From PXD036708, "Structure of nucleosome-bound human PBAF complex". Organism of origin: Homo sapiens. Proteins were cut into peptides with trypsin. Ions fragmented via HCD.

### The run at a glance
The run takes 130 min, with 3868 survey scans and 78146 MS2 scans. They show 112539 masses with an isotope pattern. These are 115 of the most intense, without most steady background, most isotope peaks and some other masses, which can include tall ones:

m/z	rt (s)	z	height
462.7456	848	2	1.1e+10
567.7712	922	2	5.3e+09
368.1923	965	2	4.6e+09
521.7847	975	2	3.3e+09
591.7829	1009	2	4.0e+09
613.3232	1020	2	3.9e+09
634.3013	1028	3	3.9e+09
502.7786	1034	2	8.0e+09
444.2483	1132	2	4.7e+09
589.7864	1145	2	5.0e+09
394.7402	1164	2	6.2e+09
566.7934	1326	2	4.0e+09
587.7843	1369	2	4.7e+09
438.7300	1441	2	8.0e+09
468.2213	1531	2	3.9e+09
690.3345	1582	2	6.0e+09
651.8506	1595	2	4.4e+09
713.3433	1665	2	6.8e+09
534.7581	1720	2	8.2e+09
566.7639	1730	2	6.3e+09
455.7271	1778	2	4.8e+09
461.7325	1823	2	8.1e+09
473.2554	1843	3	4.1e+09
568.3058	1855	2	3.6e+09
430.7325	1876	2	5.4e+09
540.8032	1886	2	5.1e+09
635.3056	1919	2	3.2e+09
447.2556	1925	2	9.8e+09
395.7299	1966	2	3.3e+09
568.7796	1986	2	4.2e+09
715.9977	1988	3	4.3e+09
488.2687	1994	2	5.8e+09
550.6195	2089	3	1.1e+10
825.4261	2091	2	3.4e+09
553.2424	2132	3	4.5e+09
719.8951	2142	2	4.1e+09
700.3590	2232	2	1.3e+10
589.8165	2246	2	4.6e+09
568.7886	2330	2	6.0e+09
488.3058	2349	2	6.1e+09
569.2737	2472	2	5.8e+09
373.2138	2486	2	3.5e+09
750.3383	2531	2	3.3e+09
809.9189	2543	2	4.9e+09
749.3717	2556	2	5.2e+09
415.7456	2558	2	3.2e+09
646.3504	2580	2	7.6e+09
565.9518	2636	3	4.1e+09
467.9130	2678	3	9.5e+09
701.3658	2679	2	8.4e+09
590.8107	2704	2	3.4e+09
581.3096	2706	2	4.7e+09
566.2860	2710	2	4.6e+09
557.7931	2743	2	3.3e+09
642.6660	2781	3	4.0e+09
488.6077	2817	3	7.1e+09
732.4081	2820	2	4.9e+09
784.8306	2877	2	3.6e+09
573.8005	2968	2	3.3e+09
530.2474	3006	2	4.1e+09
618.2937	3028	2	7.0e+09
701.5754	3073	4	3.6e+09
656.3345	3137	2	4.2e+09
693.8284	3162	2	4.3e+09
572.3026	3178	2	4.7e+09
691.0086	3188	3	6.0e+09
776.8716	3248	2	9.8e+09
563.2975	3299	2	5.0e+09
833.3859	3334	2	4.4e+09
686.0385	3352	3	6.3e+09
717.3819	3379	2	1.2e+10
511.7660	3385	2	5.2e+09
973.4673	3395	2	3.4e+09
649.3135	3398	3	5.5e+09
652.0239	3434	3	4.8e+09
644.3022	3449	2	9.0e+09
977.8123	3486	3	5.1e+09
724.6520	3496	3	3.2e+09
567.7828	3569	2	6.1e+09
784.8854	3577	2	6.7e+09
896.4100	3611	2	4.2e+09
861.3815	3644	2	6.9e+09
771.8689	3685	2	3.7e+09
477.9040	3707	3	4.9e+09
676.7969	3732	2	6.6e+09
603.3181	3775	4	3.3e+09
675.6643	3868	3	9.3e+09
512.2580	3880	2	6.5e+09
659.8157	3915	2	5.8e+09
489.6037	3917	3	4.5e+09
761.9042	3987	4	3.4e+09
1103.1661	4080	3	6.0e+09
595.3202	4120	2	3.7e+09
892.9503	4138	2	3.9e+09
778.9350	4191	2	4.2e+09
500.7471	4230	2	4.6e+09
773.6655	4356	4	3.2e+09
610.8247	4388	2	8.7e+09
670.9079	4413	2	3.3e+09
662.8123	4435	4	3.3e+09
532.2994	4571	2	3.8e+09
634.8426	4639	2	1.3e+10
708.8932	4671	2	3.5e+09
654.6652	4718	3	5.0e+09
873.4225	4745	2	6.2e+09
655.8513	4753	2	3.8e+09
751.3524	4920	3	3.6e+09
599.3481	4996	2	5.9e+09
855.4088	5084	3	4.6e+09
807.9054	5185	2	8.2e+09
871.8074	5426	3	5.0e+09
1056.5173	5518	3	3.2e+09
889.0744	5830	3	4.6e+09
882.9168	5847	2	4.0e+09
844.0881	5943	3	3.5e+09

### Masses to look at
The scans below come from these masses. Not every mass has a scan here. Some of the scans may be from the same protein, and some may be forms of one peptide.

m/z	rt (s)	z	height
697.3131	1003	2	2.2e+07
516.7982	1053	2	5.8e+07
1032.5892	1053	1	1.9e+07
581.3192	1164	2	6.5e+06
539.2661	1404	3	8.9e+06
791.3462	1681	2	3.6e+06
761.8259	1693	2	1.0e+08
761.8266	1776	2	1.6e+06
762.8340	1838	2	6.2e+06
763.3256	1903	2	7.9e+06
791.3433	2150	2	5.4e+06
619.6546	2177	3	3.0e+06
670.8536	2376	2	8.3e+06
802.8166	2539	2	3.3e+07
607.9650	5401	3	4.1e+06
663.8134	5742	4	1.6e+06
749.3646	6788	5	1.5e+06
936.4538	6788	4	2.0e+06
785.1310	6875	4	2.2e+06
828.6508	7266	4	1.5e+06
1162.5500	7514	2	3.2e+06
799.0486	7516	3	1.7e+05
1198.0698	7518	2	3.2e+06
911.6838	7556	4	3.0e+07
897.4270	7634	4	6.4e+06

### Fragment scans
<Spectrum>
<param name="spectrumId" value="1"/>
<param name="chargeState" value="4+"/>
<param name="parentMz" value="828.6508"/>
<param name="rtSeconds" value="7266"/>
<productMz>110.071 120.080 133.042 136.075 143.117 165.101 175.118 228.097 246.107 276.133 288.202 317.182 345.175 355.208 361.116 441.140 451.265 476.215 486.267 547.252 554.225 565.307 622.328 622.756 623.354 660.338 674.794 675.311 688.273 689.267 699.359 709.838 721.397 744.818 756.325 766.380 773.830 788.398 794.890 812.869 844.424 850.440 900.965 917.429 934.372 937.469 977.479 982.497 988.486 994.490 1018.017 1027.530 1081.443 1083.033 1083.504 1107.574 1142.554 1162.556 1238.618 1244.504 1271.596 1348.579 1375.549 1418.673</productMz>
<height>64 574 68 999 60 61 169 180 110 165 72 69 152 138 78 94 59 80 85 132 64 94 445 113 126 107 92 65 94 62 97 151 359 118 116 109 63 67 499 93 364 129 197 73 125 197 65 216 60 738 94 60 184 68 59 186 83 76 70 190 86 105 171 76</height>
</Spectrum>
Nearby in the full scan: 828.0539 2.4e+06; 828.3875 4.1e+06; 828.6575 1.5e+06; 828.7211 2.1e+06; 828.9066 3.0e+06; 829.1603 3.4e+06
Hits:
* SSAVMALQEAC[Carbamidomethyl]EAYLVGLFEDTNLC[Carbamidomethyl]AIHAK: 90%
Peak labels:
| m/z | ion |
|---|---|
| 110.071 | imm H |
| 120.080 | imm F |
| 133.042 | imm C(cam) |
| 136.075 | imm Y |
| 228.097 | b3-H2O |
| 246.107 | b3 |
| 317.182 | a4 |
| 345.175 | b4 |
| 355.208 | y3 |
| 361.116 | internal EAC[Carbamidomethyl] |
| 451.265 | y4-NH3 |
| 476.215 | b5 |
| 547.252 | b6 |
| 660.338 | b7 |
| 699.359 | y6 |
| 709.838 | y12²⁺ |
| 766.380 | y13²⁺ |
| 788.398 | b8 |
| 794.890 | y14²⁺ |
| 844.424 | y15²⁺ |
| 900.965 | y16²⁺ |
| 917.429 | b9 |
| 982.497 | y17²⁺ |
| 1018.017 | y18²⁺ |
| 1027.530 | y9 |
| 1142.554 | y10 |
| 1162.556 | y20²⁺ |
| 1271.596 | y11 |
| 1348.579 | b13 |
| 1418.673 | y12 |

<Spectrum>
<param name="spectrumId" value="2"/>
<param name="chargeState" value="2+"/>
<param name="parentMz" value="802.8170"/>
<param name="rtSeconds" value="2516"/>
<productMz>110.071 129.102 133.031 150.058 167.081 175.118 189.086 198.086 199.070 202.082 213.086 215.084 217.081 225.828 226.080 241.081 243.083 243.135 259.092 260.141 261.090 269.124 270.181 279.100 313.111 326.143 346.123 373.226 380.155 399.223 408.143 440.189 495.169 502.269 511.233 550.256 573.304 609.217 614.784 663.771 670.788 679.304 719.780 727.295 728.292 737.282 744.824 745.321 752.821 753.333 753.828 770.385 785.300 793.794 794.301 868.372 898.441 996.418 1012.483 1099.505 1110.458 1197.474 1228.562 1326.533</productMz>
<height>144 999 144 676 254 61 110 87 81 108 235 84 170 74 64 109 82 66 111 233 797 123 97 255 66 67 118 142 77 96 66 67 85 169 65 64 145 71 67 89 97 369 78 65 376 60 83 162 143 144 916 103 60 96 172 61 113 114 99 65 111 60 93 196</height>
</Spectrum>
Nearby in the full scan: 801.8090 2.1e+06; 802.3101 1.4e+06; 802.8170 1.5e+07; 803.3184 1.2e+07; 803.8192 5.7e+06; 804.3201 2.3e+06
Hits:
* MKLEAS[Phospho]QQNSEEM: 98%
Peak labels:
| m/z | ion |
|---|---|
| 150.058 | y1 |
| 189.086 | internal SE-CO |
| 199.070 | internal SE-H2O |
| 202.082 | internal NS |
| 217.081 | internal SE |
| 241.081 | internal EE-H2O |
| 243.135 | internal LE |
| 259.092 | internal EE |
| 260.141 | b2 |
| 261.090 | y2-H2O |
| 279.100 | y2 |
| 346.123 | internal SEE |
| 373.226 | b3 |
| 408.143 | y3 |
| 495.169 | y4 |
| 502.269 | b4 |
| 573.304 | b5 |
| 609.217 | y5 |
| 614.784 | b11-H3PO4²⁺ |
| 663.771 | b11²⁺ |
| 679.304 | b12-H3PO4²⁺ |
| 719.780 | b12-NH3²⁺ |
| 728.292 | b12²⁺ |
| 753.828 | parent-H3PO4²⁺ |
| 770.385 | b7-H3PO4 |
| 794.301 | parent-NH3²⁺ |
| 898.441 | b8-H3PO4 |
| 996.418 | b8 |
| 1012.483 | b9-H3PO4 |
| 1110.458 | b9 |
| 1228.562 | b11-H3PO4 |
| 1326.533 | b11 |

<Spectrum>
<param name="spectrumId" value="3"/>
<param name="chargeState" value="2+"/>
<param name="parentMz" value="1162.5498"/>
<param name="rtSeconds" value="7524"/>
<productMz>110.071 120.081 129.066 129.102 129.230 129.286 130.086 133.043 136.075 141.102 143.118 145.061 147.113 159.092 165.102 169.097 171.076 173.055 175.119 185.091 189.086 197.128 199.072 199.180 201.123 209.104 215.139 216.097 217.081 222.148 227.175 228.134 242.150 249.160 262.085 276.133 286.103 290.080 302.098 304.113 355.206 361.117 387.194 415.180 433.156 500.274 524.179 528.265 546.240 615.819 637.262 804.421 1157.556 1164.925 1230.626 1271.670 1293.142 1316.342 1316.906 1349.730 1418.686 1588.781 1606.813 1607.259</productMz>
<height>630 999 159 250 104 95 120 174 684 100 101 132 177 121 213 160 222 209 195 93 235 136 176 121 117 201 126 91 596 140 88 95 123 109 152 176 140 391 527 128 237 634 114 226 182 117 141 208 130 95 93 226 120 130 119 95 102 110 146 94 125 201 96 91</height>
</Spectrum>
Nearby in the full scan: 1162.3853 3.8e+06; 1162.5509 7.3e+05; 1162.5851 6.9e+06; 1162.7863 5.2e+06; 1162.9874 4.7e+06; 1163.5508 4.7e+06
Hits:
* C[Carbamidomethyl]EAYLVGLFEDTNLC[Carbamidomethyl]AIHAK: 85%
Peak labels:
| m/z | ion |
|---|---|
| 110.071 | imm H |
| 120.081 | imm F |
| 129.102 | y1-H2O |
| 130.086 | y1-NH3 |
| 133.043 | a1 |
| 136.075 | imm Y |
| 147.113 | y1 |
| 201.123 | y2-NH3 |
| 262.085 | a2 |
| 290.080 | b2 |
| 355.206 | y3 |
| 361.117 | b3 |
| 524.179 | b4 |
| 637.262 | b5 |
| 1418.686 | y12 |
| 1588.781 | y14 |

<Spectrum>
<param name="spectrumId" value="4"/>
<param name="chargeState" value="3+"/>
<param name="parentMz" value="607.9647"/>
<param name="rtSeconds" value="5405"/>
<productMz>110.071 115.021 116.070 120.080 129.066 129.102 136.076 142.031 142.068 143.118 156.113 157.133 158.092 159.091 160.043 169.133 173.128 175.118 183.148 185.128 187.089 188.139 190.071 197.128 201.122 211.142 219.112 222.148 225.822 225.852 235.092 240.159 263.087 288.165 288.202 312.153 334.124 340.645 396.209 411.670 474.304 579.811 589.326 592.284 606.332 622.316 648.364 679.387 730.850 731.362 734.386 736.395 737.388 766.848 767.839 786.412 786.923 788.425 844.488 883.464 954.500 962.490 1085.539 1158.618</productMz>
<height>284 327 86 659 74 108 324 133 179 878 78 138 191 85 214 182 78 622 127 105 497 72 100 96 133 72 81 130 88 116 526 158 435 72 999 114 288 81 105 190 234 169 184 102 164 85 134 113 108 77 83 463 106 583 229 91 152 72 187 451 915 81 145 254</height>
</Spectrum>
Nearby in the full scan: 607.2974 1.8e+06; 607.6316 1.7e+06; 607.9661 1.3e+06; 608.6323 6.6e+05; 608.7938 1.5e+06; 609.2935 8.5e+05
Hits: no reliable match

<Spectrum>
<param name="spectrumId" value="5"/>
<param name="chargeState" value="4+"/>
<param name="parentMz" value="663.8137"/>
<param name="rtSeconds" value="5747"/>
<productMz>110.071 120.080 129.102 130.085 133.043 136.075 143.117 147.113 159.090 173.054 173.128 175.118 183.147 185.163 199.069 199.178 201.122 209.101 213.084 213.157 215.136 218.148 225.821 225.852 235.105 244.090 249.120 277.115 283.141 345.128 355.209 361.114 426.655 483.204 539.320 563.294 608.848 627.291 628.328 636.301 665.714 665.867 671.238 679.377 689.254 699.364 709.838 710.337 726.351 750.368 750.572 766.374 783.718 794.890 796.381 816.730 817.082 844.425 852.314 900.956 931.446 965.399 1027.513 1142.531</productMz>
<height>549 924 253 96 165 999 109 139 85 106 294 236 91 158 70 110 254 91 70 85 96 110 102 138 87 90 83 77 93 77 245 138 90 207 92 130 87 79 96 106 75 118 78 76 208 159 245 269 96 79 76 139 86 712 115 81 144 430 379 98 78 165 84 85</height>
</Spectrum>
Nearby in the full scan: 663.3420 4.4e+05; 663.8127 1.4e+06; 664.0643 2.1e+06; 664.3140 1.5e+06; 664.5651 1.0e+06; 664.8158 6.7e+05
Against scan 3, this peptide measures about 328.14 Da heavier. Recurring here: that scan's y1 and y3. Shifted by that mass: scan 3's b3 to 689.254 (b6 here), b4 to 852.314 (b7 here), b5 to 965.399 (b8 here).
Hits:
* QEAC[Carbamidomethyl]EAYLVGLFEDTNLC[Carbamidomethyl]AIHAK: 99%
Peak labels:
| m/z | ion |
|---|---|
| 110.071 | imm H |
| 120.080 | imm F |
| 129.102 | y1-H2O |
| 130.085 | y1-NH3 |
| 133.043 | imm C(cam) |
| 136.075 | imm Y |
| 147.113 | y1 |
| 185.163 | internal LV-CO |
| 201.122 | y2-NH3 |
| 209.101 | internal HA |
| 213.157 | internal LV |
| 218.148 | y2 |
| 235.105 | internal AY |
| 249.120 | internal FE-CO |
| 277.115 | internal FE |
| 355.209 | y3 |
| 361.114 | internal EAC[Carbamidomethyl] |
| 539.320 | y5 |
| 563.294 | y15³⁺ |
| 627.291 | y11-H2O²⁺ |
| 636.301 | y11²⁺ |
| 671.238 | b6-H2O |
| 689.254 | b6 |
| 699.364 | y6 |
| 709.838 | y12²⁺ |
| 710.337 | y12²⁺ 13C |
| 766.374 | y13²⁺ |
| 794.890 | y14²⁺ |
| 844.425 | y15²⁺ |
| 852.314 | b7 |
| 900.956 | y16²⁺ |
| 965.399 | b8 |

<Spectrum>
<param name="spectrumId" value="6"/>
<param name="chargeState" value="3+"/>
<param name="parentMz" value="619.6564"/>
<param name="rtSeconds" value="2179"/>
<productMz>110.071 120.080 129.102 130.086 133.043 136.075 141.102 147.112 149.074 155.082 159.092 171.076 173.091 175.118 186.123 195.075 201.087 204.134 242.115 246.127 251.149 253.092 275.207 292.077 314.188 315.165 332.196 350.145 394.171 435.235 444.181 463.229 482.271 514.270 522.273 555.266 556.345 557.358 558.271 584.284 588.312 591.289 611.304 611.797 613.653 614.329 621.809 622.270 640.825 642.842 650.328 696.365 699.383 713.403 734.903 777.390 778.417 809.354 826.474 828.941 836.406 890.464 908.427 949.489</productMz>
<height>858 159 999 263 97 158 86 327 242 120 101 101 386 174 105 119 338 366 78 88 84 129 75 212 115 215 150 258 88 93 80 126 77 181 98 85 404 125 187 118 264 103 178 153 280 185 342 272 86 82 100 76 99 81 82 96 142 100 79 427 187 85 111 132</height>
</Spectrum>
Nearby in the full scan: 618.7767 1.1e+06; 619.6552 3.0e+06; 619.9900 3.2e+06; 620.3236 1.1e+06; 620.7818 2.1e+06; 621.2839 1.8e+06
Hits:
* AETSAISQDLEGVPPSKK: 90%
Peak labels:
| m/z | ion |
|---|---|
| 129.102 | y1-H2O |
| 130.086 | y1-NH3 |
| 147.112 | y1 |
| 173.091 | a2 |
| 201.087 | b2 |
| 275.207 | y2 |
| 556.345 | y5 |
| 613.653 | parent-H2O³⁺ |
| 642.842 | y12²⁺ |
| 699.383 | y13²⁺ |
| 734.903 | y14²⁺ |
| 778.417 | y15²⁺ |
| 828.941 | y16²⁺ |

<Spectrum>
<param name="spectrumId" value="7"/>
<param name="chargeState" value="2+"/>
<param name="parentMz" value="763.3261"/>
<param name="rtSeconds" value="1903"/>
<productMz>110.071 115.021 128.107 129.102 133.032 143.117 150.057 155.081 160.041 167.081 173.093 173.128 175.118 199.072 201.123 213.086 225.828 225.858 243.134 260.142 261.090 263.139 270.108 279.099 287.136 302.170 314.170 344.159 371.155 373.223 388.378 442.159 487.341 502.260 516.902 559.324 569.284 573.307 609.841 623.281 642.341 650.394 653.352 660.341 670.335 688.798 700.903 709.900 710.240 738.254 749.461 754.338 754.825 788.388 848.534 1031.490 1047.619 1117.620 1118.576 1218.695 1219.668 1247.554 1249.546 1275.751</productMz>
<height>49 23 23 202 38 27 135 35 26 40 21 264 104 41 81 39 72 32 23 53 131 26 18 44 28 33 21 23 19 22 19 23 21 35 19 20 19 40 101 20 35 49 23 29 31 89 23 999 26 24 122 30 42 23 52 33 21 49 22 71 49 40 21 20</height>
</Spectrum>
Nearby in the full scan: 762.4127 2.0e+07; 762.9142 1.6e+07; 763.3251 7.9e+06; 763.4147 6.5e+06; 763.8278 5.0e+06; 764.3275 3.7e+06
Compared with scan 2, this peptide measures about 78.98 Da lighter. The peaks in common include scan 2's b2, b3, b4, b5, y1 and y2. Shifted by that mass, divided by the ion's charge: that scan's b9 to 1031.490, b11 to 1247.554, b12²⁺ to 688.798.
Hits:
* MKLEASQQN[Deamidated]SEEM: 90%
* MKLEASQQ[Deamidated]NSEEM: 10%
The site of the modification is ambiguous.
Peak labels (best match):
| m/z | ion |
|---|---|
| 150.057 | y1 |
| 260.142 | b2 |
| 261.090 | y2-H2O |
| 279.099 | y2 |
| 314.170 | internal LEA |
| 373.223 | b3 |
| 502.260 | b4 |
| 573.307 | b5 |
| 660.341 | b6 |
| 688.798 | b12²⁺ |
| 738.254 | y6 |
| 754.825 | parent-NH3²⁺ |
| 788.388 | b7 |
| 1031.490 | b9 |
| 1247.554 | b11 |

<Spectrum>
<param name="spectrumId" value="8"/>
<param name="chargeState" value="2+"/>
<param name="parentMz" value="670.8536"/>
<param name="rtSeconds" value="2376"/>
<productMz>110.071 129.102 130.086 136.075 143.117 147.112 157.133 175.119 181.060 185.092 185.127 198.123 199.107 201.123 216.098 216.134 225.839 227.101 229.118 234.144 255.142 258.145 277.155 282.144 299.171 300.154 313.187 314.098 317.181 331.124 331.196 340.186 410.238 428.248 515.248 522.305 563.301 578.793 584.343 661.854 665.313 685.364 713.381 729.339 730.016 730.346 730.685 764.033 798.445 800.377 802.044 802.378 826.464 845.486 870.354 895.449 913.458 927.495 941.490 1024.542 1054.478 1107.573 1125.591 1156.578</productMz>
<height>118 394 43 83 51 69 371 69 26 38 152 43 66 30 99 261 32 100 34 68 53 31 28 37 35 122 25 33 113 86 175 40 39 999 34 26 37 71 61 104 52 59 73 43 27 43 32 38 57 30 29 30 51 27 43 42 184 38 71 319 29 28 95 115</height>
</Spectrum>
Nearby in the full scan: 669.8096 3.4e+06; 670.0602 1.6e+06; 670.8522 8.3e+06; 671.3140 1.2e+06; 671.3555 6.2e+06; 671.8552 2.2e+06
Hits:
* AISQDLEGVPPSK: 99%
Peak labels:
| m/z | ion |
|---|---|
| 129.102 | y1-H2O |
| 130.086 | y1-NH3 |
| 147.112 | y1 |
| 157.133 | a2 |
| 185.092 | internal PS |
| 185.127 | b2 |
| 201.123 | internal IS |
| 216.098 | internal SQ |
| 216.134 | y2-H2O |
| 229.118 | internal DL |
| 234.144 | y2 |
| 282.144 | internal PPS |
| 300.154 | internal LEG |
| 313.187 | y3-H2O |
| 331.124 | internal SQD |
| 331.196 | y3 |
| 410.238 | y4-H2O |
| 428.248 | y4 |
| 515.248 | b5 |
| 578.793 | y11²⁺ |
| 584.343 | y6 |
| 661.854 | parent-H2O²⁺ |
| 713.381 | y7 |
| 826.464 | y8 |
| 895.449 | b9-H2O |
| 913.458 | b9 |
| 941.490 | y9 |
| 1107.573 | b11 |
| 1156.578 | y11 |

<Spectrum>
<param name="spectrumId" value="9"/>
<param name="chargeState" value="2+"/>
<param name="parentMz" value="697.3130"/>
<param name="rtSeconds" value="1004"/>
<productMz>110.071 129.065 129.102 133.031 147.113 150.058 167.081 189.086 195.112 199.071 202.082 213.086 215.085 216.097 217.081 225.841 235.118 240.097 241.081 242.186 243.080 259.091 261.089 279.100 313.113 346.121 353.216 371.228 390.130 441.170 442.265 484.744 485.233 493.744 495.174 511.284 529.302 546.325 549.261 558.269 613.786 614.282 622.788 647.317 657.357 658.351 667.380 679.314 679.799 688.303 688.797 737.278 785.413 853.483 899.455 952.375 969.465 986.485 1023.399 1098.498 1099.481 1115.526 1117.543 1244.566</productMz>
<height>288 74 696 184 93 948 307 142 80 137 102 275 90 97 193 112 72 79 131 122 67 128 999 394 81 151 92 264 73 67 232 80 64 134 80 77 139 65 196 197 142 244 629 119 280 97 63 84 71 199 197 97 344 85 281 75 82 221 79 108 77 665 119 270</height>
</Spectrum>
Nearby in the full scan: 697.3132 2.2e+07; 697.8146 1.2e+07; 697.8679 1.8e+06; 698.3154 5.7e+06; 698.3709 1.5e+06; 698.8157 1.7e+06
Against scan 7, the neutral mass is about 132.03 Da lighter. Recurring here: that scan's y1 and y2. Moved by the same mass, divided by the ion's charge: scan 7's b9 to 899.455 (b8 here), b11 to 1115.526 (b10 here), b12²⁺ to 622.788 (b11²⁺ here).
Hits:
* KLEASQQNSEEM: 99%
Peak labels:
| m/z | ion |
|---|---|
| 150.058 | y1 |
| 189.086 | internal SE-CO |
| 199.071 | internal SE-H2O |
| 202.082 | internal NS |
| 216.097 | internal SQ |
| 217.081 | internal SE |
| 241.081 | internal EE-H2O |
| 242.186 | b2 |
| 259.091 | internal EE |
| 261.089 | y2-H2O |
| 279.100 | y2 |
| 346.121 | internal SEE |
| 353.216 | b3-H2O |
| 371.228 | b3 |
| 390.130 | y3-H2O |
| 442.265 | b4 |
| 484.744 | b9-H2O²⁺ |
| 485.233 | b9-NH3²⁺ |
| 493.744 | b9²⁺ |
| 495.174 | y4 |
| 511.284 | b5-H2O |
| 529.302 | b5 |
| 549.261 | b10-H2O²⁺ |
| 558.269 | b10²⁺ |
| 613.786 | b11-H2O²⁺ |
| 614.282 | b11-NH3²⁺ |
| 622.788 | b11²⁺ |
| 657.357 | b6 |
| 688.303 | parent-H2O²⁺ |
| 688.797 | parent-NH3²⁺ |
| 737.278 | y6 |
| 785.413 | b7 |
| 899.455 | b8 |
| 952.375 | y8 |
| 969.465 | b9-NH3 |
| 986.485 | b9 |
| 1023.399 | y9 |
| 1098.498 | b10-NH3 |
| 1115.526 | b10 |
| 1244.566 | b11 |

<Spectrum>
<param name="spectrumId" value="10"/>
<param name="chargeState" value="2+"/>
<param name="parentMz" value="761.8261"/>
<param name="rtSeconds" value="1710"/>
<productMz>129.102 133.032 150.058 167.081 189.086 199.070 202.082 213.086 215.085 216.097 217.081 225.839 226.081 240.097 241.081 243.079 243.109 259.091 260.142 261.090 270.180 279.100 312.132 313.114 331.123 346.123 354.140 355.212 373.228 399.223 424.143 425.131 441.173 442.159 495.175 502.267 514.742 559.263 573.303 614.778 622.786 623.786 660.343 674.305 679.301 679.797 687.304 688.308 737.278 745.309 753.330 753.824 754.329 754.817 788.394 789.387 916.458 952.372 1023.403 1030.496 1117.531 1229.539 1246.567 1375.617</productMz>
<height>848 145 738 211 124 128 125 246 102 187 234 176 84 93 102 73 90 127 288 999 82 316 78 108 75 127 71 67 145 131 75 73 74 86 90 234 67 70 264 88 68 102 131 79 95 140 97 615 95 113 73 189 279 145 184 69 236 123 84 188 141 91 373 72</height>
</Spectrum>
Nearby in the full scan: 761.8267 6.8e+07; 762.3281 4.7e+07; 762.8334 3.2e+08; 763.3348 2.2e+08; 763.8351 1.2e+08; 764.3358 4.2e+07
Against scan 7, the neutral mass is about 3.00 Da lighter. Shared peaks include that scan's y1 and y2. Moved by the same mass, divided by the ion's charge: that scan's b12²⁺ to 687.304.
Hits:
* M[Oxidation]KLE[Dehydrated]ASQQNSEEM: 65%
* M[Oxidation]KLEAS[Dehydrated]QQNSEEM: 20%
The site of the modification is ambiguous.
Peak labels (best match):
| m/z | ion |
|---|---|
| 150.058 | y1 |
| 261.090 | y2-H2O |
| 279.100 | y2 |
| 313.114 | internal NSE-H2O |
| 331.123 | internal NSE |
| 346.123 | internal SEE |
| 495.175 | y4 |
| 514.742 | b9²⁺ |
| 622.786 | b11²⁺ |
| 679.301 | y12-H2O²⁺ |
| 679.797 | y12-NH3²⁺ |
| 687.304 | b12²⁺ |
| 688.308 | y12²⁺ |
| 737.278 | y6 |
| 753.330 | parent-NH3²⁺ |
| 952.372 | y8 |
| 1023.403 | y9 |
| 1375.617 | y12 |

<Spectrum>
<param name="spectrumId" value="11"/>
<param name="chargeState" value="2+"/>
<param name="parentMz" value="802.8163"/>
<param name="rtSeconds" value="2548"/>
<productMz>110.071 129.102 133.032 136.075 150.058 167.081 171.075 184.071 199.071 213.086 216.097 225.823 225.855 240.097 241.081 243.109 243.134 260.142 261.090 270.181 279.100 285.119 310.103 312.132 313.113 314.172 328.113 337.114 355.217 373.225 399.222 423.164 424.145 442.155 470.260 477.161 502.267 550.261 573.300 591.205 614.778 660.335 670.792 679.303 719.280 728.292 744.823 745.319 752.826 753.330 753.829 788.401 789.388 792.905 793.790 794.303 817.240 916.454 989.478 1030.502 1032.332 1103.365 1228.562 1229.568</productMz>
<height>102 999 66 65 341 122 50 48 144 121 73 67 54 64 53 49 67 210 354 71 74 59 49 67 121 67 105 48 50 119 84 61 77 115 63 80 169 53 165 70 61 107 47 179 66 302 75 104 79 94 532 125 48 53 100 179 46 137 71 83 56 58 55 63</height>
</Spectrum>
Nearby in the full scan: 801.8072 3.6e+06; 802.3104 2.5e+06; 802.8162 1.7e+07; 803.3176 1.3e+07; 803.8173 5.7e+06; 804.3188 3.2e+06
Same precursor as scan 2. A modification may sit on another residue here, which would move the fragments between the two sites. Shared peaks include that scan's b2, b3, b4, b5, b12²⁺, y1 and y2.
Hits:
* MKLEASQQNS[Phospho]EEM: 99%
Peak labels:
| m/z | ion |
|---|---|
| 150.058 | y1 |
| 216.097 | internal SQ |
| 243.109 | internal QN |
| 243.134 | internal LE |
| 260.142 | b2 |
| 261.090 | y2-H2O |
| 279.100 | y2 |
| 314.172 | internal LEA |
| 355.217 | b3-H2O |
| 373.225 | b3 |
| 477.161 | y4-H3PO4 |
| 502.267 | b4 |
| 550.261 | b10-H3PO4²⁺ |
| 573.300 | b5 |
| 591.205 | y5-H3PO4 |
| 614.778 | b11-H3PO4²⁺ |
| 660.335 | b6 |
| 679.303 | b12-H3PO4²⁺ |
| 728.292 | b12²⁺ |
| 753.829 | parent-H3PO4²⁺ |
| 788.401 | b7 |
| 794.303 | parent-NH3²⁺ |
| 817.240 | y6 |
| 916.454 | b8 |
| 1030.502 | b9 |
| 1032.332 | y8 |
| 1103.365 | y9 |
| 1228.562 | b11-H3PO4 |
| 1229.568 | b11-H3PO4 13C |

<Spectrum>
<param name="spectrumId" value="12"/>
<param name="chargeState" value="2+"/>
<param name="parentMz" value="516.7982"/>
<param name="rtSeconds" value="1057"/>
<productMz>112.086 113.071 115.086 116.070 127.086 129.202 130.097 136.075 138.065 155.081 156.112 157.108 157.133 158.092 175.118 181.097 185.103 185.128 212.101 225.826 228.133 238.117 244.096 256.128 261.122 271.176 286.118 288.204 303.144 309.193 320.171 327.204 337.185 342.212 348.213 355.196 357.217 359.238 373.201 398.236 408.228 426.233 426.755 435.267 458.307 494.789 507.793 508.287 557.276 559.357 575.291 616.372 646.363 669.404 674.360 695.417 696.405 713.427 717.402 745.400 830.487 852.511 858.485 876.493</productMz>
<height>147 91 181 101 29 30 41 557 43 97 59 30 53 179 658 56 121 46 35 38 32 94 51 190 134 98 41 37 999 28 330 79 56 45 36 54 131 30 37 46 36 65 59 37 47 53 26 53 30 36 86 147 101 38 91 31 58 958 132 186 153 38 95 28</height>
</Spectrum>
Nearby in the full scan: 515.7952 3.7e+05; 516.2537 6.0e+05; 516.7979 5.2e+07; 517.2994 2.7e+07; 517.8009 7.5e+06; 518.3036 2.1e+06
Hits:
* YRPGTVALR: 99%
Peak labels:
| m/z | ion |
|---|---|
| 112.086 | imm R-NH3 |
| 127.086 | internal PG-CO |
| 136.075 | imm Y |
| 155.081 | internal PG |
| 157.108 | y1-H2O |
| 157.133 | internal AL-CO |
| 158.092 | y1-NH3 |
| 175.118 | y1 |
| 185.128 | internal AL |
| 238.117 | internal PGT-H2O |
| 256.128 | internal PGT |
| 271.176 | y2-NH3 |
| 288.204 | y2 |
| 303.144 | b2-NH3 |
| 320.171 | b2 |
| 342.212 | y3-NH3 |
| 348.213 | y7-H2O²⁺ |
| 355.196 | internal PGTV |
| 357.217 | y7²⁺ |
| 359.238 | y3 |
| 373.201 | b7²⁺ |
| 426.233 | internal PGTVA |
| 426.755 | y8-NH3²⁺ |
| 435.267 | y8²⁺ |
| 458.307 | y4 |
| 507.793 | parent-H2O²⁺ |
| 508.287 | parent-NH3²⁺ |
| 557.276 | b5-H2O |
| 559.357 | y5 |
| 575.291 | b5 |
| 616.372 | y6 |
| 646.363 | a6 |
| 674.360 | b6 |
| 695.417 | y7-H2O |
| 696.405 | y7-NH3 |
| 713.427 | y7 |
| 717.402 | a7 |
| 745.400 | b7 |
| 830.487 | a8 |
| 858.485 | b8 |

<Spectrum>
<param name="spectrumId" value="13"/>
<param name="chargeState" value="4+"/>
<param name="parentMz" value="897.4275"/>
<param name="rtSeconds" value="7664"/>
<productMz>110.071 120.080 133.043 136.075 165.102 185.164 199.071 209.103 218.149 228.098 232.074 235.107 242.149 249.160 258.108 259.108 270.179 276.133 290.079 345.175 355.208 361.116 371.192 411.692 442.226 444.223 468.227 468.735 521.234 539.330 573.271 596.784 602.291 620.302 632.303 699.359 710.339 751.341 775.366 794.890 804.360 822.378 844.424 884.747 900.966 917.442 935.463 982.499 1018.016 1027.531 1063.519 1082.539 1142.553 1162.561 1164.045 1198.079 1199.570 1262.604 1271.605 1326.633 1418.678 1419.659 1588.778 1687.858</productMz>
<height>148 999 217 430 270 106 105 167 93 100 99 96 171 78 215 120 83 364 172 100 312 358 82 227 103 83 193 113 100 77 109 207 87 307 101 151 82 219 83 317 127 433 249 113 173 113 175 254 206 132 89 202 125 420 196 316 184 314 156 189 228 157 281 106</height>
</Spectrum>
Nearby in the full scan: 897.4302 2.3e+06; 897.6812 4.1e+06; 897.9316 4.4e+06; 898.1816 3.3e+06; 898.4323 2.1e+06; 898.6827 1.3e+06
Compared with scan 1, the neutral mass is about 275.11 Da heavier. The peaks in common include that scan's y11, y12, y14²⁺, y15²⁺, y16²⁺, y17²⁺, y18²⁺ and y20²⁺. Shifted by that mass: scan 1's b6 to 822.378 (b8 here), b7 to 935.463 (b9 here), b8 to 1063.519 (b10 here).
Hits:
* FQSSAVMALQEAC[Carbamidomethyl]EAYLVGLFEDTNLC[Carbamidomethyl]AIHAK: 99%
Peak labels:
| m/z | ion |
|---|---|
| 110.071 | imm H |
| 120.080 | imm F |
| 133.043 | imm C(cam) |
| 136.075 | imm Y |
| 209.103 | internal HA |
| 218.149 | y2 |
| 232.074 | internal AC[Carbamidomethyl] |
| 235.107 | internal AY |
| 242.149 | internal LQ |
| 258.108 | internal QE |
| 259.108 | b2-NH3 |
| 270.179 | internal LVG |
| 276.133 | b2 |
| 290.079 | internal C[Carbamidomethyl]E |
| 345.175 | internal SSAV |
| 355.208 | y3 |
| 361.116 | internal EAC[Carbamidomethyl] |
| 371.192 | internal LQE |
| 442.226 | internal ALQE |
| 444.223 | internal MALQ |
| 521.234 | b5 |
| 539.330 | y5 |
| 602.291 | b6-H2O |
| 620.302 | b6 |
| 699.359 | y6 |
| 751.341 | b7 |
| 775.366 | y20³⁺ |
| 794.890 | y14²⁺ |
| 822.378 | b8 |
| 844.424 | y15²⁺ |
| 884.747 | y23³⁺ |
| 900.966 | y16²⁺ |
| 935.463 | b9 |
| 982.499 | y17²⁺ |
| 1018.016 | y18²⁺ |
| 1027.531 | y9 |
| 1063.519 | b10 |
| 1082.539 | y19²⁺ |
| 1142.553 | y10 |
| 1162.561 | y20²⁺ |
| 1198.079 | y21²⁺ |
| 1262.604 | y22²⁺ |
| 1271.605 | y11 |
| 1326.633 | y23²⁺ |
| 1418.678 | y12 |
| 1588.778 | y14 |
| 1687.858 | y15 |

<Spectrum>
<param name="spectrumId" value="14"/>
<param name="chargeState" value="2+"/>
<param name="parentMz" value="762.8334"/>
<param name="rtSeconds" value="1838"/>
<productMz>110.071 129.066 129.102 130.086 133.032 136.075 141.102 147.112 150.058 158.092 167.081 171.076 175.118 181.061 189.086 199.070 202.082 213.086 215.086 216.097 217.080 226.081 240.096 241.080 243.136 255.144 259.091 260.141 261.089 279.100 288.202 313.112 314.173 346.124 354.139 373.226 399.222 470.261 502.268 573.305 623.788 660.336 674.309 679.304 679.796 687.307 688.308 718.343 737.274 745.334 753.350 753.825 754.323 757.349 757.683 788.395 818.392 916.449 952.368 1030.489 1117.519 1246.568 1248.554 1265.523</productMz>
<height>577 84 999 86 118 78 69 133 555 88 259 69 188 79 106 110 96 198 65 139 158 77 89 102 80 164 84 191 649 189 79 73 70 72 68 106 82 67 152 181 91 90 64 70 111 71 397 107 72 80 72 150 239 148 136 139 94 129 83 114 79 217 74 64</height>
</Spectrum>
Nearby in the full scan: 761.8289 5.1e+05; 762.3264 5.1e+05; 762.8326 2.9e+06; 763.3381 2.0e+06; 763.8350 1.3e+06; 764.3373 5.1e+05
Relative to scan 7, the neutral mass is about 0.99 Da lighter. Shared peaks include that scan's b2, b3, b4, b5, b6, b7, y1 and y2. Moved by the same mass, divided by the ion's charge: that scan's b9 to 1030.489, b11 to 1246.568, b12²⁺ to 688.308, y6 to 737.274.
Hits:
* MKLEASQQNSEEM: 99%
Peak labels:
| m/z | ion |
|---|---|
| 150.058 | y1 |
| 189.086 | internal SE-CO |
| 199.070 | internal SE-H2O |
| 202.082 | internal NS |
| 216.097 | internal SQ |
| 217.080 | internal SE |
| 241.080 | internal EE-H2O |
| 259.091 | internal EE |
| 260.141 | b2 |
| 261.089 | y2-H2O |
| 279.100 | y2 |
| 346.124 | internal SEE |
| 373.226 | b3 |
| 502.268 | b4 |
| 573.305 | b5 |
| 623.788 | b11²⁺ |
| 660.336 | b6 |
| 679.304 | b12-H2O²⁺ |
| 679.796 | b12-NH3²⁺ |
| 688.308 | b12²⁺ |
| 737.274 | y6 |
| 753.825 | parent-H2O²⁺ |
| 754.323 | parent-NH3²⁺ |
| 788.395 | b7 |
| 916.449 | b8 |
| 952.368 | y8 |
| 1030.489 | b9 |
| 1117.519 | b10 |
| 1246.568 | b11 |
| 1265.523 | y11 |

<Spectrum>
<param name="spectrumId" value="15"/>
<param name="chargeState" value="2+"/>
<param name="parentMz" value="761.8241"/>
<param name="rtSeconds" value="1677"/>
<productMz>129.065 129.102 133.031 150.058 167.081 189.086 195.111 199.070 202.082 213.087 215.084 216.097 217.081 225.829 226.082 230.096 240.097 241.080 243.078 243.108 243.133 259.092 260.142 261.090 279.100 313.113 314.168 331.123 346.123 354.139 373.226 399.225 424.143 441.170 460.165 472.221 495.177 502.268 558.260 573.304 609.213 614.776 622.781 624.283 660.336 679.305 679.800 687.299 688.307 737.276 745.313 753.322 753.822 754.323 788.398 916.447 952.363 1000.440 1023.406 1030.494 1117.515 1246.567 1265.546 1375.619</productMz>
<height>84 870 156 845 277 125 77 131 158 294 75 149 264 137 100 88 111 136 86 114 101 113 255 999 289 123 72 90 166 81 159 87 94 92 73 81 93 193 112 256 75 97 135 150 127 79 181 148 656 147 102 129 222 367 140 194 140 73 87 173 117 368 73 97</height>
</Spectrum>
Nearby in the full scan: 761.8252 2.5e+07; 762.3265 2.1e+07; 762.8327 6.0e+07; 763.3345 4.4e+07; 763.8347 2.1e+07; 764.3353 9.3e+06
Relative to scan 14, this peptide measures about 2.02 Da lighter. The peaks in common include scan 14's y1, y2, y6 and y8. Moved by the same mass, divided by the ion's charge: scan 14's b11²⁺ to 622.781, b12²⁺ to 687.299.
Hits:
* M[Oxidation]KLE[Dehydrated]ASQQNSEEM: 65%
* M[Oxidation]KLEAS[Dehydrated]QQNSEEM: 20%
The site of the modification is ambiguous.
Peak labels (best match):
| m/z | ion |
|---|---|
| 150.058 | y1 |
| 261.090 | y2-H2O |
| 279.100 | y2 |
| 313.113 | internal NSE-H2O |
| 331.123 | internal NSE |
| 346.123 | internal SEE |
| 460.165 | internal NSEE |
| 495.177 | y4 |
| 558.260 | b10²⁺ |
| 609.213 | y5 |
| 622.781 | b11²⁺ |
| 679.305 | y12-H2O²⁺ |
| 679.800 | y12-NH3²⁺ |
| 687.299 | b12²⁺ |
| 688.307 | y12²⁺ |
| 737.276 | y6 |
| 753.322 | parent-NH3²⁺ |
| 753.822 | parent-NH3²⁺ 13C |
| 754.323 | parent-NH3²⁺ 13C2 |
| 952.363 | y8 |
| 1023.406 | y9 |
| 1375.619 | y12 |

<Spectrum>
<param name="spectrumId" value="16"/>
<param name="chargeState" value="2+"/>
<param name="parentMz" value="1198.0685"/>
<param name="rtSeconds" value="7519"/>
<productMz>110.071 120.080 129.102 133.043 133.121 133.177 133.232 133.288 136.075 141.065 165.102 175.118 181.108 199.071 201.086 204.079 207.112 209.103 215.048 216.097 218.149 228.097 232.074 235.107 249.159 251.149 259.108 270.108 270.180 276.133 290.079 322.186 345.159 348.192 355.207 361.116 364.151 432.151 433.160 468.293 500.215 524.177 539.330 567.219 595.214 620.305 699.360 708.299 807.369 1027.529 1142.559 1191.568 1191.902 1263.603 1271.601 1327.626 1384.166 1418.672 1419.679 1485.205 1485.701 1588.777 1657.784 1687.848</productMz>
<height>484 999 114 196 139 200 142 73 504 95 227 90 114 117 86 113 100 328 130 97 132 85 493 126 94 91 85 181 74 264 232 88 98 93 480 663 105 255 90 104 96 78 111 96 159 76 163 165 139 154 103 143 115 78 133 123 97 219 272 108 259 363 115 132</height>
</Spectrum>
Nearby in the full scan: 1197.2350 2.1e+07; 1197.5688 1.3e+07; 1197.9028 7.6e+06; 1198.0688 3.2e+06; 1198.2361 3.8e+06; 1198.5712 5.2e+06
Relative to scan 3, the neutral mass is about 71.04 Da heavier. Recurring here: that scan's y3, y12 and y14. Moved by the same mass: scan 3's b2 to 361.116 (b3 here), b3 to 432.151 (b4 here), b4 to 595.214 (b5 here), b5 to 708.299 (b6 here), y1 to 218.149 (y2 here).
Hits:
* AC[Carbamidomethyl]EAYLVGLFEDTNLC[Carbamidomethyl]AIHAK: 99%
Peak labels:
| m/z | ion |
|---|---|
| 110.071 | imm H |
| 120.080 | imm F |
| 129.102 | y1-H2O |
| 133.043 | imm C(cam) |
| 136.075 | imm Y |
| 181.108 | internal HA-CO |
| 201.086 | internal EA |
| 204.079 | a2 |
| 207.112 | internal AY-CO |
| 209.103 | internal HA |
| 216.097 | internal TN |
| 218.149 | y2 |
| 232.074 | b2 |
| 235.107 | internal AY |
| 251.149 | internal IH |
| 270.180 | internal LVG |
| 290.079 | internal C[Carbamidomethyl]E |
| 322.186 | internal AIH |
| 345.159 | internal LC[Carbamidomethyl]A |
| 348.192 | internal AYL |
| 355.207 | y3 |
| 361.116 | b3 |
| 364.151 | internal EAY |
| 432.151 | b4 |
| 468.293 | y4 |
| 524.177 | internal C[Carbamidomethyl]EAY |
| 539.330 | y5 |
| 567.219 | a5 |
| 595.214 | b5 |
| 699.360 | y6 |
| 708.299 | b6 |
| 807.369 | b7 |
| 1027.529 | y9 |
| 1142.559 | y10 |
| 1271.601 | y11 |
| 1418.672 | y12 |
| 1419.679 | y12 13C |
| 1588.777 | y14 |
| 1687.848 | y15 |

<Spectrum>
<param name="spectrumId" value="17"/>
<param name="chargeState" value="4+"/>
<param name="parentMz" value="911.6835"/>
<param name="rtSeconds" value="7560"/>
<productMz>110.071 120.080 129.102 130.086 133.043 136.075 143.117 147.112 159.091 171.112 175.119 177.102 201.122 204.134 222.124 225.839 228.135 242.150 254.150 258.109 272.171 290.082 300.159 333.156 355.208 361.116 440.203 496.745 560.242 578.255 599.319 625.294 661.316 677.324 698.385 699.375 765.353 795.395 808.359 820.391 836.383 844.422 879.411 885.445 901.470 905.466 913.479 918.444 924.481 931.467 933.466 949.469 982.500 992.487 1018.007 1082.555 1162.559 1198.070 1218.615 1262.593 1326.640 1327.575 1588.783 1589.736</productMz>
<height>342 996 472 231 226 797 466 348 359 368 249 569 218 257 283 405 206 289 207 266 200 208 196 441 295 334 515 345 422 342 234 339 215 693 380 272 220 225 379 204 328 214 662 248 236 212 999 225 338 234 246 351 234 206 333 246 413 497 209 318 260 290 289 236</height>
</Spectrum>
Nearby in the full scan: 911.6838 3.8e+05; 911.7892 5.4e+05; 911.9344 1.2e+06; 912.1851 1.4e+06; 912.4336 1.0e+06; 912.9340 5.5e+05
Against scan 13, this peptide measures about 57.02 Da heavier. Recurring here: scan 13's y15²⁺, y17²⁺, y18²⁺, y19²⁺, y20²⁺, y21²⁺, y22²⁺ and y23²⁺. Moved by the same mass: scan 13's b2 to 333.156, b5 to 578.255, b6 to 677.324, b7 to 808.359, b8 to 879.411.
Hits:
* [Carbamidomethyl]-FQSSAVMALQEAC[Carbamidomethyl]EAYLVGLFEDTNLC[Carbamidomethyl]AIHAK: 65%
Peak labels:
| m/z | ion |
|---|---|
| 110.071 | imm H |
| 120.080 | imm F |
| 129.102 | y1-H2O |
| 130.086 | y1-NH3 |
| 133.043 | imm C(cam) |
| 136.075 | imm Y |
| 143.117 | internal AV-CO |
| 147.112 | y1 |
| 171.112 | internal AV |
| 177.102 | a1 |
| 201.122 | y2-NH3 |
| 228.135 | internal NL |
| 242.150 | internal LQ |
| 258.109 | internal QE |
| 290.082 | internal C[Carbamidomethyl]E |
| 333.156 | b2 |
| 355.208 | y3 |
| 361.116 | internal EAC[Carbamidomethyl] |
| 560.242 | b5-H2O |
| 578.255 | b5 |
| 677.324 | b6 |
| 808.359 | b7 |
| 844.422 | y15²⁺ |
| 879.411 | b8 |
| 982.500 | y17²⁺ |
| 992.487 | b9 |
| 1018.007 | y18²⁺ |
| 1082.555 | y19²⁺ |
| 1162.559 | y20²⁺ |
| 1198.070 | y21²⁺ |
| 1262.593 | y22²⁺ |
| 1326.640 | y23²⁺ |
| 1588.783 | y14 |

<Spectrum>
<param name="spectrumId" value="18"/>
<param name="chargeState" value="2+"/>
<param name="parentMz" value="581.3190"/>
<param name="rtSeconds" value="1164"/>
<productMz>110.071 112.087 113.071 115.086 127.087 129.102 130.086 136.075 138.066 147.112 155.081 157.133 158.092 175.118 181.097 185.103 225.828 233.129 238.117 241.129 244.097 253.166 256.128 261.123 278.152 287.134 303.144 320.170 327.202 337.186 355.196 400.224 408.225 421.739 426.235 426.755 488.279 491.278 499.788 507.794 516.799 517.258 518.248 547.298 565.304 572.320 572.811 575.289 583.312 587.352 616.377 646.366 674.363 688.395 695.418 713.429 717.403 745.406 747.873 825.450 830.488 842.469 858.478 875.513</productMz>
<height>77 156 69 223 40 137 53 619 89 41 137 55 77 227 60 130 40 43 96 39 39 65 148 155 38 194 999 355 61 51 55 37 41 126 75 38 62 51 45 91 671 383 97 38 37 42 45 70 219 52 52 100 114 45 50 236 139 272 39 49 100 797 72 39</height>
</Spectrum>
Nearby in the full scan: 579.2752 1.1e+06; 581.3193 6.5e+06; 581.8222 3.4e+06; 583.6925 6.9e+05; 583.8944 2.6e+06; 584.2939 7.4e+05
Compared with scan 12, the neutral mass is about 129.04 Da heavier. Recurring here: scan 12's b2, b5, b6, b7 and b8. Moved by the same mass, divided by the ion's charge: that scan's y3 to 488.279 (y4 here), y4 to 587.352 (y5 here), y5 to 688.395 (y6 here), y7 to 842.469 (y8 here), y7²⁺ to 421.739 (y8²⁺ here).
Hits:
* YRPGTVALRE: 99%
Peak labels:
| m/z | ion |
|---|---|
| 112.087 | imm R-NH3 |
| 127.087 | internal PG-CO |
| 136.075 | imm Y |
| 155.081 | internal PG |
| 238.117 | internal PGT-H2O |
| 256.128 | internal PGT |
| 287.134 | y2-NH3 |
| 303.144 | b2-NH3 |
| 320.170 | b2 |
| 355.196 | internal PGTV |
| 421.739 | y8²⁺ |
| 426.235 | internal PGTVA |
| 488.279 | y4 |
| 491.278 | y9-NH3²⁺ |
| 499.788 | y9²⁺ |
| 507.794 | b9²⁺ |
| 547.298 | a5 |
| 572.320 | parent-H2O²⁺ |
| 572.811 | parent-NH3²⁺ |
| 575.289 | b5 |
| 587.352 | y5 |
| 646.366 | a6 |
| 674.363 | b6 |
| 688.395 | y6 |
| 717.403 | a7 |
| 745.406 | b7 |
| 825.450 | y8-NH3 |
| 830.488 | a8 |
| 842.469 | y8 |
| 858.478 | b8 |

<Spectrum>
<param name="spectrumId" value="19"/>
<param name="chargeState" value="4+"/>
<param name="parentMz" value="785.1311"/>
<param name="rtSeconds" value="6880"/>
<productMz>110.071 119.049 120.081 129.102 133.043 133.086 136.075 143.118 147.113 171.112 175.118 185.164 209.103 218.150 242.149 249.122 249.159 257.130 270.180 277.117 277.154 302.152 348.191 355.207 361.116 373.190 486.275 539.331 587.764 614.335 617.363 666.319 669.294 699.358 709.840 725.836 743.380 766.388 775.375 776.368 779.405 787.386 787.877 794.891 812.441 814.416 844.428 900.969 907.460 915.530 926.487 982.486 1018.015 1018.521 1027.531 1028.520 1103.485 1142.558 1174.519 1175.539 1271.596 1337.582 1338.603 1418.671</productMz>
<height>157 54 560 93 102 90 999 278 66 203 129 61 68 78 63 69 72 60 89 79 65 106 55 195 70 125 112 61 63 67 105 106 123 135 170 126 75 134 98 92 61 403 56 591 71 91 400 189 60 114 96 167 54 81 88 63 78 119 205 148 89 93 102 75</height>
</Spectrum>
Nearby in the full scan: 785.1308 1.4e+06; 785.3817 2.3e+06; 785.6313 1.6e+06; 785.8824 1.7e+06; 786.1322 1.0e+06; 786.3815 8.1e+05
Against scan 1, this peptide measures about 174.08 Da lighter. Recurring here: scan 1's y11, y12, y12²⁺, y13²⁺, y14²⁺, y15²⁺, y16²⁺ and y18²⁺. Shifted by that mass: scan 1's b13 to 1174.519 (b11 here).
Hits:
* AVMALQEAC[Carbamidomethyl]EAYLVGLFEDTNLC[Carbamidomethyl]AIHAK: 99%
Peak labels:
| m/z | ion |
|---|---|
| 110.071 | imm H |
| 120.081 | imm F |
| 129.102 | y1-H2O |
| 133.043 | imm C(cam) |
| 136.075 | imm Y |
| 143.118 | a2 |
| 147.113 | y1 |
| 171.112 | b2 |
| 209.103 | internal HA |
| 218.150 | y2 |
| 242.149 | internal LQ |
| 249.122 | internal FE-CO |
| 249.159 | internal YL-CO |
| 270.180 | internal LVG |
| 277.117 | internal FE |
| 277.154 | internal YL |
| 302.152 | b3 |
| 348.191 | internal AYL |
| 355.207 | y3 |
| 361.116 | internal EAC[Carbamidomethyl] |
| 373.190 | b4 |
| 486.275 | b5 |
| 539.331 | y5 |
| 614.335 | b6 |
| 699.358 | y6 |
| 709.840 | y12²⁺ |
| 743.380 | b7 |
| 766.388 | y13²⁺ |
| 775.375 | y20³⁺ |
| 794.891 | y14²⁺ |
| 812.441 | y7 |
| 814.416 | b8 |
| 844.428 | y15²⁺ |
| 900.969 | y16²⁺ |
| 926.487 | y8 |
| 1018.015 | y18²⁺ |
| 1018.521 | y18²⁺ 13C |
| 1027.531 | y9 |
| 1103.485 | b10 |
| 1142.558 | y10 |
| 1174.519 | b11 |
| 1271.596 | y11 |
| 1337.582 | b12 |
| 1418.671 | y12 |

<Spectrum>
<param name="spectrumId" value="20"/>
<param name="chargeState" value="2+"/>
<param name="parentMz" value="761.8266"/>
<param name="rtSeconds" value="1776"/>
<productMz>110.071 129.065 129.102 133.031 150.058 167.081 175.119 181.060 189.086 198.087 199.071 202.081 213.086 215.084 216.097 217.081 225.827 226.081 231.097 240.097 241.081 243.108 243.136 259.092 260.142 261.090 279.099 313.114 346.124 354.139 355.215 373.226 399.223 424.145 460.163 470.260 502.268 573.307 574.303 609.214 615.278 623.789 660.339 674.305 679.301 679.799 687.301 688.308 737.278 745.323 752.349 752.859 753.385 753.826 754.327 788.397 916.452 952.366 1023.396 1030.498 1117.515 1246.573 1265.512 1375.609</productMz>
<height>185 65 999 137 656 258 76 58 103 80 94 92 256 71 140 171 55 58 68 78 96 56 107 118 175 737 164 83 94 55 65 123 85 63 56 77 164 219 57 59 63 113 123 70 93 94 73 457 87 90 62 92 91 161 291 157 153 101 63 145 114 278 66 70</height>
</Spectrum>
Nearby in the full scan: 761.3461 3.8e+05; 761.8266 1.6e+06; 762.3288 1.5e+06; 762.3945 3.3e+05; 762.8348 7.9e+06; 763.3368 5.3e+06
Hits: none found

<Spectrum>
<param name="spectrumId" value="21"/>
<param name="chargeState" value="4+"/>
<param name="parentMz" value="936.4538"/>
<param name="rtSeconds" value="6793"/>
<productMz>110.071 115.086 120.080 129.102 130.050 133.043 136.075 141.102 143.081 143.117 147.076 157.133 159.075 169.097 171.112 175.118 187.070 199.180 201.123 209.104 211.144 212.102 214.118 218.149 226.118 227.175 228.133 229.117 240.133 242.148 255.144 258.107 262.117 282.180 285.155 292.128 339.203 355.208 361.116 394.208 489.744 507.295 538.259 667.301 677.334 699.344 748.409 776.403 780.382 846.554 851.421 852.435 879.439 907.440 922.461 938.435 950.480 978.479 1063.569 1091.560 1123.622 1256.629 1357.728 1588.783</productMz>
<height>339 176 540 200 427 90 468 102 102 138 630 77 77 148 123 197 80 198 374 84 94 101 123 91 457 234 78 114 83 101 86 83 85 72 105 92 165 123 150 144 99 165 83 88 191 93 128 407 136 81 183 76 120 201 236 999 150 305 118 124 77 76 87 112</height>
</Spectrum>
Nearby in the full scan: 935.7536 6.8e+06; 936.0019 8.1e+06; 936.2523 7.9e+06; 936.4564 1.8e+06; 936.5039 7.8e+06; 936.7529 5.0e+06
Relative to scan 13, this peptide measures about 156.11 Da heavier. Recurring here: scan 13's y2, y3 and y14. Shifted by that mass: that scan's b5 to 677.334 (b6 here), b6 to 776.403 (b7 here), b7 to 907.440 (b8 here), b8 to 978.479 (b9 here), b9 to 1091.560 (b10 here).
Hits:
* RFQSSAVMALQEAC[Carbamidomethyl]EAYLVGLFEDTNLC[Carbamidomethyl]AIHAK: 90%
Peak labels:
| m/z | ion |
|---|---|
| 110.071 | imm H |
| 120.080 | imm F |
| 129.102 | y1-H2O |
| 133.043 | imm C(cam) |
| 136.075 | imm Y |
| 201.123 | y2-NH3 |
| 218.149 | y2 |
| 355.208 | y3 |
| 361.116 | internal EAC[Carbamidomethyl] |
| 489.744 | b9²⁺ |
| 677.334 | b6 |
| 748.409 | a7 |
| 776.403 | b7 |
| 907.440 | b8 |
| 950.480 | a9 |
| 978.479 | b9 |
| 1063.569 | a10 |
| 1091.560 | b10 |
| 1588.783 | y14 |

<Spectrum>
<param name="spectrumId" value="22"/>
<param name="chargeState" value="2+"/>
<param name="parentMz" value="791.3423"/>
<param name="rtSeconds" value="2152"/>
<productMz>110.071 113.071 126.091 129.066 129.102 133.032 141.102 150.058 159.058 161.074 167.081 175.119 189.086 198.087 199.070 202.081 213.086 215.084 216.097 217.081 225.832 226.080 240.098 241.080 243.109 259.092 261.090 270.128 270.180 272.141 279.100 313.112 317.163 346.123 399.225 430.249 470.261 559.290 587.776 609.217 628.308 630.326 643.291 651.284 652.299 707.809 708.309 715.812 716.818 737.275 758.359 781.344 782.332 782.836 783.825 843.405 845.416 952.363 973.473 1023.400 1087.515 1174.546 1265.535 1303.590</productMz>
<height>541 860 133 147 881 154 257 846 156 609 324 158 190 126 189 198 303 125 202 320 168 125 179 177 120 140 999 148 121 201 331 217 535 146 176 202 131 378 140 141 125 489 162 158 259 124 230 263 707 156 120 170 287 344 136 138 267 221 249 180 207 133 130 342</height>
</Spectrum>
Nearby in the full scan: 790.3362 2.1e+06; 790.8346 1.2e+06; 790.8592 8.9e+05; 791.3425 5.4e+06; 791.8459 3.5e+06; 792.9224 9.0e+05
Against scan 14, the neutral mass is about 57.02 Da heavier. The peaks in common include scan 14's y1, y2, y6, y8 and y11. Shifted by that mass: that scan's b2 to 317.163, b3 to 430.249, b4 to 559.290, b5 to 630.326, b7 to 845.416.
Hits:
* [Carbamidomethyl]-MKLEASQQNSEEM: 55%
* MK[Carbamidomethyl]LEASQQNSEEM: 15%
The site of the modification is ambiguous.
Peak labels (best match):
| m/z | ion |
|---|---|
| 150.058 | y1 |
| 161.074 | a1 |
| 189.086 | internal SE-CO |
| 198.087 | internal SQ-H2O |
| 199.070 | internal SE-H2O |
| 202.081 | internal NS |
| 216.097 | internal SQ |
| 217.081 | internal SE |
| 241.080 | internal EE-H2O |
| 243.109 | internal QN |
| 259.092 | internal EE |
| 261.090 | y2-H2O |
| 279.100 | y2 |
| 317.163 | b2 |
| 346.123 | internal SEE |
| 430.249 | b3 |
| 559.290 | b4 |
| 587.776 | b10²⁺ |
| 609.217 | y5 |
| 630.326 | b5 |
| 643.291 | b11-H2O²⁺ |
| 652.299 | b11²⁺ |
| 707.809 | b12-H2O²⁺ |
| 708.309 | b12-NH3²⁺ |
| 716.818 | b12²⁺ |
| 737.275 | y6 |
| 782.836 | parent-NH3²⁺ |
| 845.416 | b7 |
| 952.363 | y8 |
| 973.473 | b8 |
| 1023.400 | y9 |
| 1087.515 | b9 |
| 1174.546 | b10 |
| 1265.535 | y11 |
| 1303.590 | b11 |

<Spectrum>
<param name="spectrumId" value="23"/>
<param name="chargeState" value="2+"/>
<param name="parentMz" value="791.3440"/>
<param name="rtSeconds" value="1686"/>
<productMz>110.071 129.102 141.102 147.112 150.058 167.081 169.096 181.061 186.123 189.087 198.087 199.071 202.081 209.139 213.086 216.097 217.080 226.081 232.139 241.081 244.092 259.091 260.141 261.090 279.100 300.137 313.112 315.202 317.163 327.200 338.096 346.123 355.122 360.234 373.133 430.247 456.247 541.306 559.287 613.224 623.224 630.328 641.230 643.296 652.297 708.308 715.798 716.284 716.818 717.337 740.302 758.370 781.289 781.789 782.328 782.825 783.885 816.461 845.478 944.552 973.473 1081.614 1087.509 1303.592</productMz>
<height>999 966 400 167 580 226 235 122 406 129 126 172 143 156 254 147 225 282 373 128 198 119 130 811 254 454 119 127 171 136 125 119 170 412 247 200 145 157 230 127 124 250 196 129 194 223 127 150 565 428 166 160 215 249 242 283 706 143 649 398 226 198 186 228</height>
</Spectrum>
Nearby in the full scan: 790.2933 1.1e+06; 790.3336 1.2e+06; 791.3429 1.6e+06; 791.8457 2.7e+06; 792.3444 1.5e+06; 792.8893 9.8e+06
Hits:
* [Carbamidomethyl]-MKLEASQQNSEEM: 45%
* MK[Carbamidomethyl]LEASQQNSEEM: 25%
* M[Carbamidomethyl]KLEASQQNSEEM: 5%
The site of the modification is ambiguous.
Peak labels (best match):
| m/z | ion |
|---|---|
| 150.058 | y1 |
| 261.090 | y2-H2O |
| 279.100 | y2 |
| 300.137 | b2-NH3 |
| 317.163 | b2 |
| 346.123 | internal SEE |
| 430.247 | b3 |
| 559.287 | b4 |
| 630.328 | b5 |
| 643.296 | b11-H2O²⁺ |
| 652.297 | b11²⁺ |
| 708.308 | b12-NH3²⁺ |
| 716.818 | b12²⁺ |
| 782.825 | parent-NH3²⁺ |
| 973.473 | b8 |
| 1087.509 | b9 |
| 1303.592 | b11 |

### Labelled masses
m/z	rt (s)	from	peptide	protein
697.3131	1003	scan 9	KLEASQQNSEEM	BCL7A
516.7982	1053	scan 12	YRPGTVALR	H3C1 (or a close relative)
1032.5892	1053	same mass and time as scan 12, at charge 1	YRPGTVALR	H3C1 (or a close relative)
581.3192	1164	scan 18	YRPGTVALRE	H3C1 (or a close relative)
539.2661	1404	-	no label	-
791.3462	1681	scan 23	[Carbamidomethyl]-MKLEASQQNSEEM (only a guess)	BCL7A, if the peptide is right
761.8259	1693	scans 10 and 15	M[Oxidation]KLE[Dehydrated]ASQQNSEEM (site uncertain)	BCL7A
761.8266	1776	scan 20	no label	-
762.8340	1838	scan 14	MKLEASQQNSEEM	BCL7A
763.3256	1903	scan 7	MKLEASQQN[Deamidated]SEEM (site uncertain)	BCL7A
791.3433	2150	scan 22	[Carbamidomethyl]-MKLEASQQNSEEM (uncertain)	BCL7A, if the peptide is right
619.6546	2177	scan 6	AETSAISQDLEGVPPSKK	BCL7A
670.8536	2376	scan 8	AISQDLEGVPPSK	BCL7A
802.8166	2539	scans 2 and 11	MKLEASQQNS[Phospho]EEM	BCL7A
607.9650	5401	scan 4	no label	-
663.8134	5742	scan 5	QEAC[Carbamidomethyl]EAYLVGLFEDTNLC[Carbamidomethyl]AIHAK	H3C1
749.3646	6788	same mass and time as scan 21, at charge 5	RFQSSAVMALQEAC[Carbamidomethyl]EAYLVGLFEDTNLC[Carbamidomethyl]AIHAK	H3C1
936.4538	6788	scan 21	RFQSSAVMALQEAC[Carbamidomethyl]EAYLVGLFEDTNLC[Carbamidomethyl]AIHAK	H3C1
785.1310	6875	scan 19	AVMALQEAC[Carbamidomethyl]EAYLVGLFEDTNLC[Carbamidomethyl]AIHAK	H3C1
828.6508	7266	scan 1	SSAVMALQEAC[Carbamidomethyl]EAYLVGLFEDTNLC[Carbamidomethyl]AIHAK	H3C1
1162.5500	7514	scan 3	C[Carbamidomethyl]EAYLVGLFEDTNLC[Carbamidomethyl]AIHAK	H3C1
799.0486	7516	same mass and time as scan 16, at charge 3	AC[Carbamidomethyl]EAYLVGLFEDTNLC[Carbamidomethyl]AIHAK	H3C1
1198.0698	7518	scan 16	AC[Carbamidomethyl]EAYLVGLFEDTNLC[Carbamidomethyl]AIHAK	H3C1
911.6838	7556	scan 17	[Carbamidomethyl]-FQSSAVMALQEAC[Carbamidomethyl]EAYLVGLFEDTNLC[Carbamidomethyl]AIHAK (uncertain)	H3C1, if the peptide is right
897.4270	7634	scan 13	FQSSAVMALQEAC[Carbamidomethyl]EAYLVGLFEDTNLC[Carbamidomethyl]AIHAK	H3C1

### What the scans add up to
- Scans 1, 3, 5, 12, 13, 16, 18, 19 and 21: 9 peptides of Histone H3.1 (H3C1, P68431). These scans cover residues 42-51 and 84-116 of its 136 residues. 2 of the peptides could also come from a close relative. Scan 17 may belong here too.
- Scans 2, 6, 7, 8, 9, 10, 11, 14 and 15: 4 peptides of B-cell CLL/lymphoma 7 protein family member A (BCL7A, Q4VC05). These scans cover residues 180-210 of its 210 residues. Scans 22 and 23 may belong here too.